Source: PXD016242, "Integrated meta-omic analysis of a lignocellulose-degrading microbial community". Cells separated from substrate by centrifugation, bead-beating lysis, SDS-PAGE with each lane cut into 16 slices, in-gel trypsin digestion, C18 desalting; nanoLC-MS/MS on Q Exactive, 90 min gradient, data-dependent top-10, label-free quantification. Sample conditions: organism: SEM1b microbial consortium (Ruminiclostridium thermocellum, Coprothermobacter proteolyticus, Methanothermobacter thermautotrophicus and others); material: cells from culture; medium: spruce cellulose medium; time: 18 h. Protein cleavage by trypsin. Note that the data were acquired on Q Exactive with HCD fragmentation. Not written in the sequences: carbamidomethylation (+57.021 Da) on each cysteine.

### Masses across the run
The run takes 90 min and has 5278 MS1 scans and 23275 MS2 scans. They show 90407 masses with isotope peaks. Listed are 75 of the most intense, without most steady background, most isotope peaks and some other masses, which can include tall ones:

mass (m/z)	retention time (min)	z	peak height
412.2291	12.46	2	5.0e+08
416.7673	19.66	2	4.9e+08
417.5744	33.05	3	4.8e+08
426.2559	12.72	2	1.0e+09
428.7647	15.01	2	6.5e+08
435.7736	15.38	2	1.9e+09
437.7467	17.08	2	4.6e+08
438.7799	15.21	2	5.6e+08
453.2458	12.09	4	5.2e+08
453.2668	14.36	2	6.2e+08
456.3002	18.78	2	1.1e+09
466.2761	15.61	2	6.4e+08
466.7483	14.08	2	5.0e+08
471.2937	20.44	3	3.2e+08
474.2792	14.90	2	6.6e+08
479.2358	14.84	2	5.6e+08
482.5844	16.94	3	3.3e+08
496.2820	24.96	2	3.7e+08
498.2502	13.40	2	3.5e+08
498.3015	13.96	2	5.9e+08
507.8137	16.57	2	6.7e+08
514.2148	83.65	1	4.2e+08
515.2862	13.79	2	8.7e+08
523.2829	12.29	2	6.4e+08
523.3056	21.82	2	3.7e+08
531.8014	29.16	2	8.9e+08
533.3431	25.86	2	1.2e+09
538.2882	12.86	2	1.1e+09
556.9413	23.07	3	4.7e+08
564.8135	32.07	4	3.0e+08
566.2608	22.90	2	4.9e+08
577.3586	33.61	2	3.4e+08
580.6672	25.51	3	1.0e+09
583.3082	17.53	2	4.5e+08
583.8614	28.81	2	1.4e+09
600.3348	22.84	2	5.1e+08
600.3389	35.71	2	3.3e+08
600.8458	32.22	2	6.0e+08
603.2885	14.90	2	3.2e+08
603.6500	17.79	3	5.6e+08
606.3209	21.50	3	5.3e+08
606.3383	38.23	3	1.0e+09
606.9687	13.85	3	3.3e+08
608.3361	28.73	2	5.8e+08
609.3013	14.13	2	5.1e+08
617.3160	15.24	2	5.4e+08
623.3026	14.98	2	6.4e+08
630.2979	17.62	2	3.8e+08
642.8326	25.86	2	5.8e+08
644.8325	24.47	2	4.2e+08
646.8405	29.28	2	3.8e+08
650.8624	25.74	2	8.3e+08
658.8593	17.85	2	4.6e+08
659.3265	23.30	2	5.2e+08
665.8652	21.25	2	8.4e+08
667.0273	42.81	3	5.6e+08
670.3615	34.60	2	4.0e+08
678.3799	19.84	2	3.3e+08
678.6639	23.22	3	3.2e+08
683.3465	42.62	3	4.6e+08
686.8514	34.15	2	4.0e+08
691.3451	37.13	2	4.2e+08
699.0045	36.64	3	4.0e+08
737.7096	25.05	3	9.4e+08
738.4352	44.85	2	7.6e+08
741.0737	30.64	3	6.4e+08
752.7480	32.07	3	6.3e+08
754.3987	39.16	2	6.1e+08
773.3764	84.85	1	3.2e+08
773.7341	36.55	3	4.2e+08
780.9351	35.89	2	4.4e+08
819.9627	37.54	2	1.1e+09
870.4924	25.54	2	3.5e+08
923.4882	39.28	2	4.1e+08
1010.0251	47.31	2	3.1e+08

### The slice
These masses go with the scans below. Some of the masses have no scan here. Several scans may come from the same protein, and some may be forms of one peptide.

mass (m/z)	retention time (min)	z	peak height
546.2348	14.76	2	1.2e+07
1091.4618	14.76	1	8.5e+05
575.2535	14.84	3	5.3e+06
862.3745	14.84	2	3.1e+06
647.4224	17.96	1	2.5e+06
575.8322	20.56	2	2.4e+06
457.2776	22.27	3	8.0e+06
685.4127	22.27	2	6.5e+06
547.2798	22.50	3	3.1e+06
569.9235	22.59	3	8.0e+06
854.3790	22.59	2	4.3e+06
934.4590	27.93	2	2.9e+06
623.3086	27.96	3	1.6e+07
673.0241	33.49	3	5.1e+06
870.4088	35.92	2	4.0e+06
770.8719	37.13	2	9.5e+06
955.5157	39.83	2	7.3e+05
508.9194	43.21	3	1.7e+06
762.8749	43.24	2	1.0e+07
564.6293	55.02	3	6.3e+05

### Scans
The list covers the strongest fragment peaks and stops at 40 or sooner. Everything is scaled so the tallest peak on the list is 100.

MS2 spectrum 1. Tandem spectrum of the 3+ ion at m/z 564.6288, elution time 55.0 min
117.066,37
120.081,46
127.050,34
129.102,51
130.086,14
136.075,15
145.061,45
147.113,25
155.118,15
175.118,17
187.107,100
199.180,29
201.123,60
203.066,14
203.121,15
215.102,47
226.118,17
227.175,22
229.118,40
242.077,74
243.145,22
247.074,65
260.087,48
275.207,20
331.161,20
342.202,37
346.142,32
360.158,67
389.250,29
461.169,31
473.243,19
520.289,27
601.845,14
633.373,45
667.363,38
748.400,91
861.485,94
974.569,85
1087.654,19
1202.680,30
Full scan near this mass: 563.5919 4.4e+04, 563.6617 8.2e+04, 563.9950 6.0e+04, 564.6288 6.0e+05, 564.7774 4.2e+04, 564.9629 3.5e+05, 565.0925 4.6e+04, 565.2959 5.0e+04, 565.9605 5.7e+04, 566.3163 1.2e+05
ID: GSDVMDILLDLMNKK [near certain]
Annotation: y1 (147.113), y2 (275.207), y3 (389.250), y4 (520.289), y5 (633.373), y6 (748.400), y7 (861.485), y8 (974.569), y9 (1087.654), y10 (1202.680), y10 2+ (601.845), y11 2+ (667.363), b2 (145.061), b3 (260.087), y1-H2O (129.102), y1-NH3 (130.086), b2-H2O (127.050), b3-H2O (242.077), a2 (117.066), internal-DV-CO (187.107), internal-IL-CO (199.180), internal-DI-CO (201.123), internal-SD (203.066), internal-DV (215.102), internal-IL (227.175), internal-DI (229.118), internal-NK (243.145), internal-MD (247.074), internal-DIL (342.202), internal-DVM (346.142), internal-MDI (360.158), internal-DVMD (461.169), internal-MDIL (473.243)

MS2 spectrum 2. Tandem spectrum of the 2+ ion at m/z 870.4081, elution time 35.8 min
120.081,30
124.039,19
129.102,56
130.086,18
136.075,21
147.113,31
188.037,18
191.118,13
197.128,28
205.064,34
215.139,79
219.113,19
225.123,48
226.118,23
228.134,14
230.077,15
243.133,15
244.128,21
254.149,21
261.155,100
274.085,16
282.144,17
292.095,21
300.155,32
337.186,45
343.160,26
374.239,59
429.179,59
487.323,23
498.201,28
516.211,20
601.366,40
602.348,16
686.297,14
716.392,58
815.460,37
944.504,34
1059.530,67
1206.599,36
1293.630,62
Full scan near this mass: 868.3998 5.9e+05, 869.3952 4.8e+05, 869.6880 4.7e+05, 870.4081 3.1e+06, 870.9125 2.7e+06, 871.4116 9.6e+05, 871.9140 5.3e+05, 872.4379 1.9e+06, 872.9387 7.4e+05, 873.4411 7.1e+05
ID: ELGM(ox)SFDEVDNLLNK [near certain]
Annotation: y1 (147.113), y2 (261.155), y3 (374.239), y4 (487.323), y5 (601.366), y6 (716.392), y7 (815.460), y8 (944.504), y9 (1059.530), y10 (1206.599), y11 (1293.630), b2 (243.133), b3 (300.155), y1-H2O (129.102), y1-NH3 (130.086), y2-NH3 (244.128), b2-H2O (225.123), b3-H2O (282.144), b4-H2O (429.179), b5-H2O (516.211), a2 (215.139), internal-GM(ox) (205.064), internal-NL (228.134), internal-DN (230.077), internal-GM(ox)S-H2O (274.085), internal-GM(ox)S (292.095), internal-DNL (343.160), immonium F (120.081)

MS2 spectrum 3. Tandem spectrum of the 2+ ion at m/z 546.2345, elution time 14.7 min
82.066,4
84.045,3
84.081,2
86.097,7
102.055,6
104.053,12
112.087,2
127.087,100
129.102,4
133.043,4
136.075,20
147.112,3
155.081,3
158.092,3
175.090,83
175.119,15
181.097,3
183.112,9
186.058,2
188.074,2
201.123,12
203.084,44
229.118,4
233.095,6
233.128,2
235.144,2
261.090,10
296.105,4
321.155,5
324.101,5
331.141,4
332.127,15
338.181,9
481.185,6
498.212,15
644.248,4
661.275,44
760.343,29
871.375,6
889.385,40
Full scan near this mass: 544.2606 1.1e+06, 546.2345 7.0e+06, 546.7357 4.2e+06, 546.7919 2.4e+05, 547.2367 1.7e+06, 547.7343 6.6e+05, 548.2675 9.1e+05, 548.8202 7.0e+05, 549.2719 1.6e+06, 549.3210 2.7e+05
ID: AMEVYCYR [near certain]
Annotation: y1 (175.119), y2 (338.181), y3 (498.212), y4 (661.275), y4 2+ (331.141), y5 (760.343), y6 (889.385), b2 (203.084), b3 (332.127), y1-NH3 (158.092), y2-NH3 (321.155), y3-NH3 (481.185), y4-NH3 (644.248), y6-H2O (871.375), a2 (175.090), internal-EV-CO (201.123), internal-EV (229.118), internal-ME-CO (233.095), internal-ME (261.090), internal-YC-CO (296.105), internal-YC (324.101), immonium E-H2O (84.045), immonium E (102.055), immonium M (104.053), immonium R-NH3 (112.087), immonium C(cam) (133.043), immonium Y (136.075)

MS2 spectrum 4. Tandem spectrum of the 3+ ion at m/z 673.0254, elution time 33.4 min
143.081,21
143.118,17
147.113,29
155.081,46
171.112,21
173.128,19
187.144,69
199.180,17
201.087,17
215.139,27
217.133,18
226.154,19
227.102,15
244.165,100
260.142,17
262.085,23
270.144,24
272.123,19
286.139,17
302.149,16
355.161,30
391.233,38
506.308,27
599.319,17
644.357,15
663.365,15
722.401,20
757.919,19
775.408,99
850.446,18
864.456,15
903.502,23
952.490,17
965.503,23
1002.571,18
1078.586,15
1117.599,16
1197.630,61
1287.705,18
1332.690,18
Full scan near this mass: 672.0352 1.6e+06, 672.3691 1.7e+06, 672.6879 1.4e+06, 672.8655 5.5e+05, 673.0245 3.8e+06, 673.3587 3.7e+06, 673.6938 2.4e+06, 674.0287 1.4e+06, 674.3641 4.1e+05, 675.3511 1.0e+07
ID: GPFEAAGVGLDVKPGDIAFR with an M+1 precursor [near certain]
Annotation: y4 (506.308), y7 (775.408), y8 (903.502), y9 (1002.571), y10 (1117.599), y12 (1287.705), y12 2+ (644.357), y14 2+ (722.401), y15 2+ (757.919), b2 (155.081), b3 (302.149), internal-EAA (272.123), internal-GLD (286.139)

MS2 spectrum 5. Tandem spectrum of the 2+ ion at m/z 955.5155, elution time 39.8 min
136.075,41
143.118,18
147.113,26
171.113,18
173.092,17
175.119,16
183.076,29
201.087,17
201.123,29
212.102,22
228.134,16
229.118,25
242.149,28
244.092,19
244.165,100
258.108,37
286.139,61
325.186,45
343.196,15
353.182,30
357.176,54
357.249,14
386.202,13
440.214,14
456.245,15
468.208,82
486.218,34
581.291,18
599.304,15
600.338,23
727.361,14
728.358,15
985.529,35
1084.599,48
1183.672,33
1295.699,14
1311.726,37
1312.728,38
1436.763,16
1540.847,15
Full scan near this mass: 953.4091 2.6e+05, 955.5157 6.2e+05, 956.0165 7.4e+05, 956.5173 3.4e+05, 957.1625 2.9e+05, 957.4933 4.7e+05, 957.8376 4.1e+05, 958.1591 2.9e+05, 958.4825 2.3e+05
ID: no confident match

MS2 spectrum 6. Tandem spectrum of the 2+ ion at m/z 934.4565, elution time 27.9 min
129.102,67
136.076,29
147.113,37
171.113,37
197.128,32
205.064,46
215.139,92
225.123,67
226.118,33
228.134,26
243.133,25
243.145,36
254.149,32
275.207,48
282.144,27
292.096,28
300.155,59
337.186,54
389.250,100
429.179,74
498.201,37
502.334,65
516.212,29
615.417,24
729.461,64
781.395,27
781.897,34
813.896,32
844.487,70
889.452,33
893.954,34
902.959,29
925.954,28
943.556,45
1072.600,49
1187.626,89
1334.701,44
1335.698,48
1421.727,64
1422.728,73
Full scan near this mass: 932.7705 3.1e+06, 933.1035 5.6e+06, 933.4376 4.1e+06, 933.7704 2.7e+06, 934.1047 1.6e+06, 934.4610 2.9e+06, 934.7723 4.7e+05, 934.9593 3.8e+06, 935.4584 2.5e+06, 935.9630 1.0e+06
Compared with scan 2, the neutral mass is about 128.10 Da heavier. Recurring here: scan 2's b2, b3 and y1. Moved by the same mass: that scan's y2 to 389.250 (y3 here), y3 to 502.334 (y4 here), y4 to 615.417 (y5 here), y5 to 729.461 (y6 here), y6 to 844.487 (y7 here).
ID: ELGM(ox)SFDEVDNLLNKK [near certain]
Annotation: y1 (147.113), y2 (275.207), y3 (389.250), y4 (502.334), y5 (615.417), y6 (729.461), y7 (844.487), y8 (943.556), y9 (1072.600), y10 (1187.626), y11 (1334.701), y12 (1421.727), b2 (243.133), b3 (300.155), y1-H2O (129.102), b2-H2O (225.123), b3-H2O (282.144), b4-H2O (429.179), b5-H2O (516.212), a2 (215.139), internal-LG (171.113), internal-GM(ox) (205.064), internal-NL (228.134), internal-NK (243.145), internal-GM(ox)S (292.096), y11 13C (1335.698), y12 13C (1422.728)

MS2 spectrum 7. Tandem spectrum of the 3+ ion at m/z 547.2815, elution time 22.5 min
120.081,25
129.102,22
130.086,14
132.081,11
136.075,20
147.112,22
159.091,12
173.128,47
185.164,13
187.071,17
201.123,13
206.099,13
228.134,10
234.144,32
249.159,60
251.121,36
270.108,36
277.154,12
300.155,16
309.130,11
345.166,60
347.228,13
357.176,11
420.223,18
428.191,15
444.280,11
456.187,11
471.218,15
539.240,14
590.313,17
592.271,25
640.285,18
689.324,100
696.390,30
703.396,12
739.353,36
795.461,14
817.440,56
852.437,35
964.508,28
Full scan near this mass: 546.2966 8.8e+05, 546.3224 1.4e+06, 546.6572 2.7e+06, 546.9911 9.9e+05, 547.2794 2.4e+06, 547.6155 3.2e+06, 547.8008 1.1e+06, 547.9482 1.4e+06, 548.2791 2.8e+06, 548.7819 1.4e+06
ID: SIGNHMVLVPGDWSK [near certain]
Annotation: y1 (147.112), y2 (234.144), y3 (420.223), y5 (592.271), y6 (689.324), y6 2+ (345.166), b2 (201.123), b6 (640.285), b7 (739.353), b8 (852.437), y1-H2O (129.102), y1-NH3 (130.086), a2 (173.128), internal-PGD (270.108), internal-GNH (309.130), internal-PGDW (456.187), immonium W (159.091)
Probable second peptide in the scan: MFNLNEISK, 2+, precursor 548.28. Ions: y3 (347.228), y5 (590.313), y6 (703.396), y7 (817.440), y8 (964.508)

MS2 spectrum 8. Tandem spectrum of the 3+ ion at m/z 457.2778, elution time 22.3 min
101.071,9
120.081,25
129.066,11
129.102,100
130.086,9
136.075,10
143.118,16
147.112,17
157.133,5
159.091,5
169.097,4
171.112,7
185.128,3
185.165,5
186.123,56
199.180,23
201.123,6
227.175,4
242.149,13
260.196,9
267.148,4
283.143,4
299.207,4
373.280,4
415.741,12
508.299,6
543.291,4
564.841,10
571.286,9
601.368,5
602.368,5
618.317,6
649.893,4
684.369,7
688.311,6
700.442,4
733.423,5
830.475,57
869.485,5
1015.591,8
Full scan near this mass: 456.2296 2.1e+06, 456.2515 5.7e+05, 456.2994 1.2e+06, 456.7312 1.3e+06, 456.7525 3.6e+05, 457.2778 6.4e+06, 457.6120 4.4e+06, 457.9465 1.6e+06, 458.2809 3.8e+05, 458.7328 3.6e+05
ID: AGLIGKPSSWLIK [near certain]
Annotation: y1 (147.112), y2 (260.196), y3 (373.280), y6 (733.423), y7 (830.475), y7 2+ (415.741), y9 (1015.591), y9 2+ (508.299), y10 2+ (564.841), y12 2+ (649.893), b2 (129.066), b3 (242.149), y1-H2O (129.102), y1-NH3 (130.086), a2 (101.071), internal-IGK (299.207), internal-PSSWL (571.286), internal-PSSWLI (684.369), immonium W (159.091)

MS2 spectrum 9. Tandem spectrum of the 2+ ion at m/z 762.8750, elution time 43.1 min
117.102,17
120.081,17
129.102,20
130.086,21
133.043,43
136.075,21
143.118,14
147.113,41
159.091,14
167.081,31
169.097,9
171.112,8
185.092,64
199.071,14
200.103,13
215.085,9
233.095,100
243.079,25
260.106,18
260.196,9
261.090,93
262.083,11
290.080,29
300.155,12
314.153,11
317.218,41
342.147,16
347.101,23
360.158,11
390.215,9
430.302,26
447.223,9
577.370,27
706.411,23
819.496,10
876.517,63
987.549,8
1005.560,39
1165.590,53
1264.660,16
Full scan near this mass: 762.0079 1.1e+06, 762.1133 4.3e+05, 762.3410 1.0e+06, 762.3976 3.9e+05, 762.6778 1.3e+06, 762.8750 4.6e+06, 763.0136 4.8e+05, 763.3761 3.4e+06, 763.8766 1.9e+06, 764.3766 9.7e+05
ID: EMVCEGLEFLGIK [near certain]
Annotation: y1 (147.113), y2 (260.196), y3 (317.218), y4 (430.302), y5 (577.370), y6 (706.411), y7 (819.496), y8 (876.517), y9 (1005.560), y10 (1165.590), y11 (1264.660), b2 (261.090), b3 (360.158), y1-H2O (129.102), y1-NH3 (130.086), y9-H2O (987.549), b2-H2O (243.079), b3-H2O (342.147), a2 (233.095), internal-GL-CO (143.118), internal-GL (171.112), internal-VC (260.106), internal-CE-CO (262.083), internal-CE (290.080), internal-EGL (300.155), internal-CEG (347.101), internal-GLEF (447.223), immonium F (120.081), immonium C(cam) (133.043)

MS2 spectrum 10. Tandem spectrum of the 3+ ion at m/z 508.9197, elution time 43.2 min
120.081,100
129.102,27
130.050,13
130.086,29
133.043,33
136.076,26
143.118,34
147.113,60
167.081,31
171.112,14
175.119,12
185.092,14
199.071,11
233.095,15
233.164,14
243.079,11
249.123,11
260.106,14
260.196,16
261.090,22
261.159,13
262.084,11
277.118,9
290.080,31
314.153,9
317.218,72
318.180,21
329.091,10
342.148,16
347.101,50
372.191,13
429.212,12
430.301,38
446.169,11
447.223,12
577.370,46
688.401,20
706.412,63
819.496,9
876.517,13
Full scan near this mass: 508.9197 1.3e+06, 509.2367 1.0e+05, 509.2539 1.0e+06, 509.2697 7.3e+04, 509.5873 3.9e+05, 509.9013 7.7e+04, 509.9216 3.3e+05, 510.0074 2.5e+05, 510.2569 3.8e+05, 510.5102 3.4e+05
The same neutral mass as scan 9, in a different charge state and at about the same time. Recurring here: scan 9's y1, y2, y3, y4, y5, y6, y7 and y8.
ID: EMVCEGLEFLGIK [near certain]
Annotation: y1 (147.113), y2 (260.196), y3 (317.218), y4 (430.301), y5 (577.370), y6 (706.412), y7 (819.496), y8 (876.517), b2 (261.090), y1-H2O (129.102), y1-NH3 (130.086), y6-H2O (688.401), b2-H2O (243.079), b3-H2O (342.148), a2 (233.095), internal-GL-CO (143.118), internal-GL (171.112), internal-FL-CO (233.164), internal-EF-CO (249.123), internal-VC (260.106), internal-FL (261.159), internal-CE-CO (262.084), internal-EF (277.118), internal-CE (290.080), internal-FLG (318.180), internal-CEG-H2O (329.091), internal-CEG (347.101), internal-VCEG (446.169), internal-GLEF (447.223), immonium F (120.081), immonium C(cam) (133.043)

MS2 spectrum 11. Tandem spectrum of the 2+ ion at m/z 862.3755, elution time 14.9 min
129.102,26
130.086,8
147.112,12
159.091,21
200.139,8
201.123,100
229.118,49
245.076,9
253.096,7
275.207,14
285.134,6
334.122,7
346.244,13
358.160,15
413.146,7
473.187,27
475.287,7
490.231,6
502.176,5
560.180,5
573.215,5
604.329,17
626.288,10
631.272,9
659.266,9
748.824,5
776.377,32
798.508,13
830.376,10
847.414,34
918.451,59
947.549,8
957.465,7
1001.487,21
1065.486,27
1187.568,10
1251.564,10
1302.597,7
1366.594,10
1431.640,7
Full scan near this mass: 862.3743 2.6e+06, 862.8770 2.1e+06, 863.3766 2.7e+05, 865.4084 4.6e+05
ID: DIEDWM(ox)AAGDEEAKK [near certain]
Annotation: y1 (147.112), y2 (275.207), y3 (346.244), y4 (475.287), y5 (604.329), y7 (776.377), y8 (847.414), y9 (918.451), y10 (1065.486), y11 (1251.564), y11 2+ (626.288), y12 (1366.594), b2 (229.118), b3 (358.160), b4 (473.187), b5 (659.266), y1-H2O (129.102), y1-NH3 (130.086), y10-CH4SO (1001.487), y11-CH4SO (1187.568), y12-CH4SO (1302.597), y13-CH4SO (1431.640), a2 (201.123), a5 (631.272), precursor-CH4SO 2+ (830.376), internal-AK (200.139), internal-ED (245.076), internal-WM(ox) (334.122), immonium W (159.091)

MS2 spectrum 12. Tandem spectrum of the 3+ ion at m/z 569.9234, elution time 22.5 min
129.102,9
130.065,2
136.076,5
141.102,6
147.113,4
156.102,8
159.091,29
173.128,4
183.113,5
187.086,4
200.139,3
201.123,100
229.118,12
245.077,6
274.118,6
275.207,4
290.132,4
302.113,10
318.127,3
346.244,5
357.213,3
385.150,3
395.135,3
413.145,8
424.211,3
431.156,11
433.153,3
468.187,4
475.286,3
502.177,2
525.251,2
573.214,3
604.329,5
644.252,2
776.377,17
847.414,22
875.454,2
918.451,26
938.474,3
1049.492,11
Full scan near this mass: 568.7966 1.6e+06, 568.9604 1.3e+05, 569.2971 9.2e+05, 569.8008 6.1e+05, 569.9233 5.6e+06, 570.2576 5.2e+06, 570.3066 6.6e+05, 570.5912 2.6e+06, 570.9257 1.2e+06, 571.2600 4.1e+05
Compared with scan 11, the neutral mass is about 15.99 Da lighter. Recurring here: scan 11's y1, y2, y3, y4, y5, y7, y8 and y9. Moved by the same mass: that scan's y10 to 1049.492.
ID: DIEDWMAAGDEEAKK [near certain]
Annotation: y1 (147.113), y2 (275.207), y3 (346.244), y4 (475.286), y5 (604.329), y7 (776.377), y8 (847.414), y8 2+ (424.211), y9 (918.451), y10 (1049.492), y10 2+ (525.251), b2 (229.118), y1-H2O (129.102), a2 (201.123), internal-AK (200.139), internal-ED (245.077), internal-DW-CO (274.118), internal-WM-CO (290.132), internal-DW (302.113), internal-WM (318.127), internal-EDW-H2O (413.145), internal-EDW (431.156), internal-DWM (433.153), immonium W (159.091)

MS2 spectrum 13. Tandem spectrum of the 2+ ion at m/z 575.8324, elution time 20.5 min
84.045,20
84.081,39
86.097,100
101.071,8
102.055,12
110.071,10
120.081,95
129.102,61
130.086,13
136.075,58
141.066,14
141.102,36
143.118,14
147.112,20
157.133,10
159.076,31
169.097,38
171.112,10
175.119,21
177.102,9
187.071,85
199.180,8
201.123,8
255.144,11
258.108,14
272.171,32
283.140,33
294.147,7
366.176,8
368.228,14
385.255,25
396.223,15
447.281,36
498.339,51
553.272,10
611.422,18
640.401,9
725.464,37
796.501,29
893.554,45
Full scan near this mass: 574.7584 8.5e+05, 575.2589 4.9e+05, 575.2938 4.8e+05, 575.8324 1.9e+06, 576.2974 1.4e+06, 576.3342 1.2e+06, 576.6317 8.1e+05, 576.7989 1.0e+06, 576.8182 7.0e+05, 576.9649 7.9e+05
ID: GEAPANIILPR [near certain]
Annotation: y1 (175.119), y2 (272.171), y3 (385.255), y4 (498.339), y5 (611.422), y6 (725.464), y7 (796.501), y8 (893.554), y8 2+ (447.281), b2 (187.071), b3 (258.108), y2-NH3 (255.144), y3-NH3 (368.228), a2 (159.076), internal-AP-CO (141.102), internal-AP (169.097), internal-PAN (283.140), internal-PANI (396.223), immonium E-H2O (84.045), immonium L/I (86.097), immonium E (102.055)

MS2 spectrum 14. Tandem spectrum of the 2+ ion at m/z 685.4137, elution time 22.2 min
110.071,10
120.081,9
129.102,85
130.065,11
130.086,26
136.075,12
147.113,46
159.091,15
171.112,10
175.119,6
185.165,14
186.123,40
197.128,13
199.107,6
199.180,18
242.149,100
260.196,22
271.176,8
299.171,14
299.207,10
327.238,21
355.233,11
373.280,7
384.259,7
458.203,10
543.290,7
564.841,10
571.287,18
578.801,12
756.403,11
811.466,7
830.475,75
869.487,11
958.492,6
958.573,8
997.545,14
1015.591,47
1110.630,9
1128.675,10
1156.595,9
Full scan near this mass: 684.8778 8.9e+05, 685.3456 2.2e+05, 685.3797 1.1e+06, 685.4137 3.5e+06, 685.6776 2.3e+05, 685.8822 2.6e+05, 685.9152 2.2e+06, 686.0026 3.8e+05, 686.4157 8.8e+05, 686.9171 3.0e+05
Same neutral mass as scan 8, in a different charge state and at about the same time. Recurring here: that scan's b3, y1, y2, y3, y7, y9 and y10 2+.
ID: AGLIGKPSSWLIK [near certain]
Annotation: y1 (147.113), y2 (260.196), y3 (373.280), y7 (830.475), y8 (958.573), y9 (1015.591), y10 (1128.675), y10 2+ (564.841), b3 (242.149), b4 (355.233), b9 (811.466), b10 (997.545), b11 (1110.630), y1-H2O (129.102), y1-NH3 (130.086), a4 (327.238), internal-GL (171.112), internal-GK (186.123), internal-IGK (299.207), internal-PSSW (458.203), internal-PSSWL (571.287), immonium W (159.091)

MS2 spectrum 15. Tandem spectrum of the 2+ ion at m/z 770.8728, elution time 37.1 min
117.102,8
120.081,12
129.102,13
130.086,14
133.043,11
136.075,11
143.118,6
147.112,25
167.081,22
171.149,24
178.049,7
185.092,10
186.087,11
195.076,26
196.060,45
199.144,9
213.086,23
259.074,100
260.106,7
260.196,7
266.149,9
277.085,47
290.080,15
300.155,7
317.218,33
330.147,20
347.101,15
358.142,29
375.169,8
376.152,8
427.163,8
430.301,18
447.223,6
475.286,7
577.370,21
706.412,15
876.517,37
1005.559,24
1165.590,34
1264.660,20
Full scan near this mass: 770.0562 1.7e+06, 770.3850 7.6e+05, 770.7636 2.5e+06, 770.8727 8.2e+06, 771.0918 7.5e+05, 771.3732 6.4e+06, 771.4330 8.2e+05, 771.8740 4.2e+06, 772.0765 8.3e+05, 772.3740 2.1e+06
Compared with scan 10, this peptide measures about 15.99 Da heavier. Shared peaks include scan 10's y1, y2, y3, y4, y5, y6 and y8. Shifted by that mass: that scan's b2 to 277.085.
ID: EM(ox)VCEGLEFLGIK [near certain]
Annotation: y1 (147.112), y2 (260.196), y3 (317.218), y4 (430.301), y5 (577.370), y6 (706.412), y8 (876.517), y9 (1005.559), y10 (1165.590), y11 (1264.660), b2 (277.085), b3 (376.152), y1-H2O (129.102), y1-NH3 (130.086), b2-CH4SO (213.086), b2-H2O (259.074), b3-H2O (358.142), internal-VC (260.106), internal-CE (290.080), internal-EGL (300.155), internal-CEG (347.101), internal-GLEF (447.223), immonium F (120.081), immonium C(cam) (133.043)

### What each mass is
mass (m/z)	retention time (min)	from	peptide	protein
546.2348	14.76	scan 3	AMEVYCYR	ackA
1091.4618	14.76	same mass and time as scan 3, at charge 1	AMEVYCYR	ackA
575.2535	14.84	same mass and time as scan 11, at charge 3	DIEDWM(ox)AAGDEEAKK	ackA
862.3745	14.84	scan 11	DIEDWM(ox)AAGDEEAKK	ackA
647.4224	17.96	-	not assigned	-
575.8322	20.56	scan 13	GEAPANIILPR	apgM1
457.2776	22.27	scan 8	AGLIGKPSSWLIK	L-fucose isomerase (B5Y7A3)
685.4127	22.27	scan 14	AGLIGKPSSWLIK	L-fucose isomerase (B5Y7A3)
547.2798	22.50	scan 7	SIGNHMVLVPGDWSK	L-fucose isomerase (B5Y7A3)
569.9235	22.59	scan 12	DIEDWMAAGDEEAKK	ackA
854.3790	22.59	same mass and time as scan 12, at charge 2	DIEDWMAAGDEEAKK	ackA
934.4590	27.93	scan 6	ELGM(ox)SFDEVDNLLNKK	ackA
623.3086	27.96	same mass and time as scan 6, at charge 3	ELGM(ox)SFDEVDNLLNKK	ackA
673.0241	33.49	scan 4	GPFEAAGVGLDVKPGDIAFR with an M+1 precursor	apgM1
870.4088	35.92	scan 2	ELGM(ox)SFDEVDNLLNK	ackA
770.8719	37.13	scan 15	EM(ox)VCEGLEFLGIK	ackA
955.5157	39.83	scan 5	not assigned	-
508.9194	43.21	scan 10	EMVCEGLEFLGIK	ackA
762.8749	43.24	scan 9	EMVCEGLEFLGIK	ackA
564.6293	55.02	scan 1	GSDVMDILLDLMNKK	apgM1

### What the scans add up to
- Scans 1, 4 and 13: 3 peptides of 2,3-bisphosphoglycerate-independent phosphoglycerate mutase 1 (apgM1, O27628, Methanothermobacter thermautotrophicus). These scans cover residues 76-95, 217-227 and 390-404 of its 409 residues.
- Scans 2, 3, 6, 9, 10, 11, 12 and 15: 5 peptides of Acetate kinase (ackA, B5Y7W0, Coprothermobacter proteolyticus). These scans cover residues 256-271, 287-309 and 342-354 of its 400 residues.
- Scans 7, 8 and 14: 2 peptides of L-fucose isomerase (COPRO5265_0283, B5Y7A3, Coprothermobacter proteolyticus). These scans cover residues 103-115 and 334-348 of its 361 residues.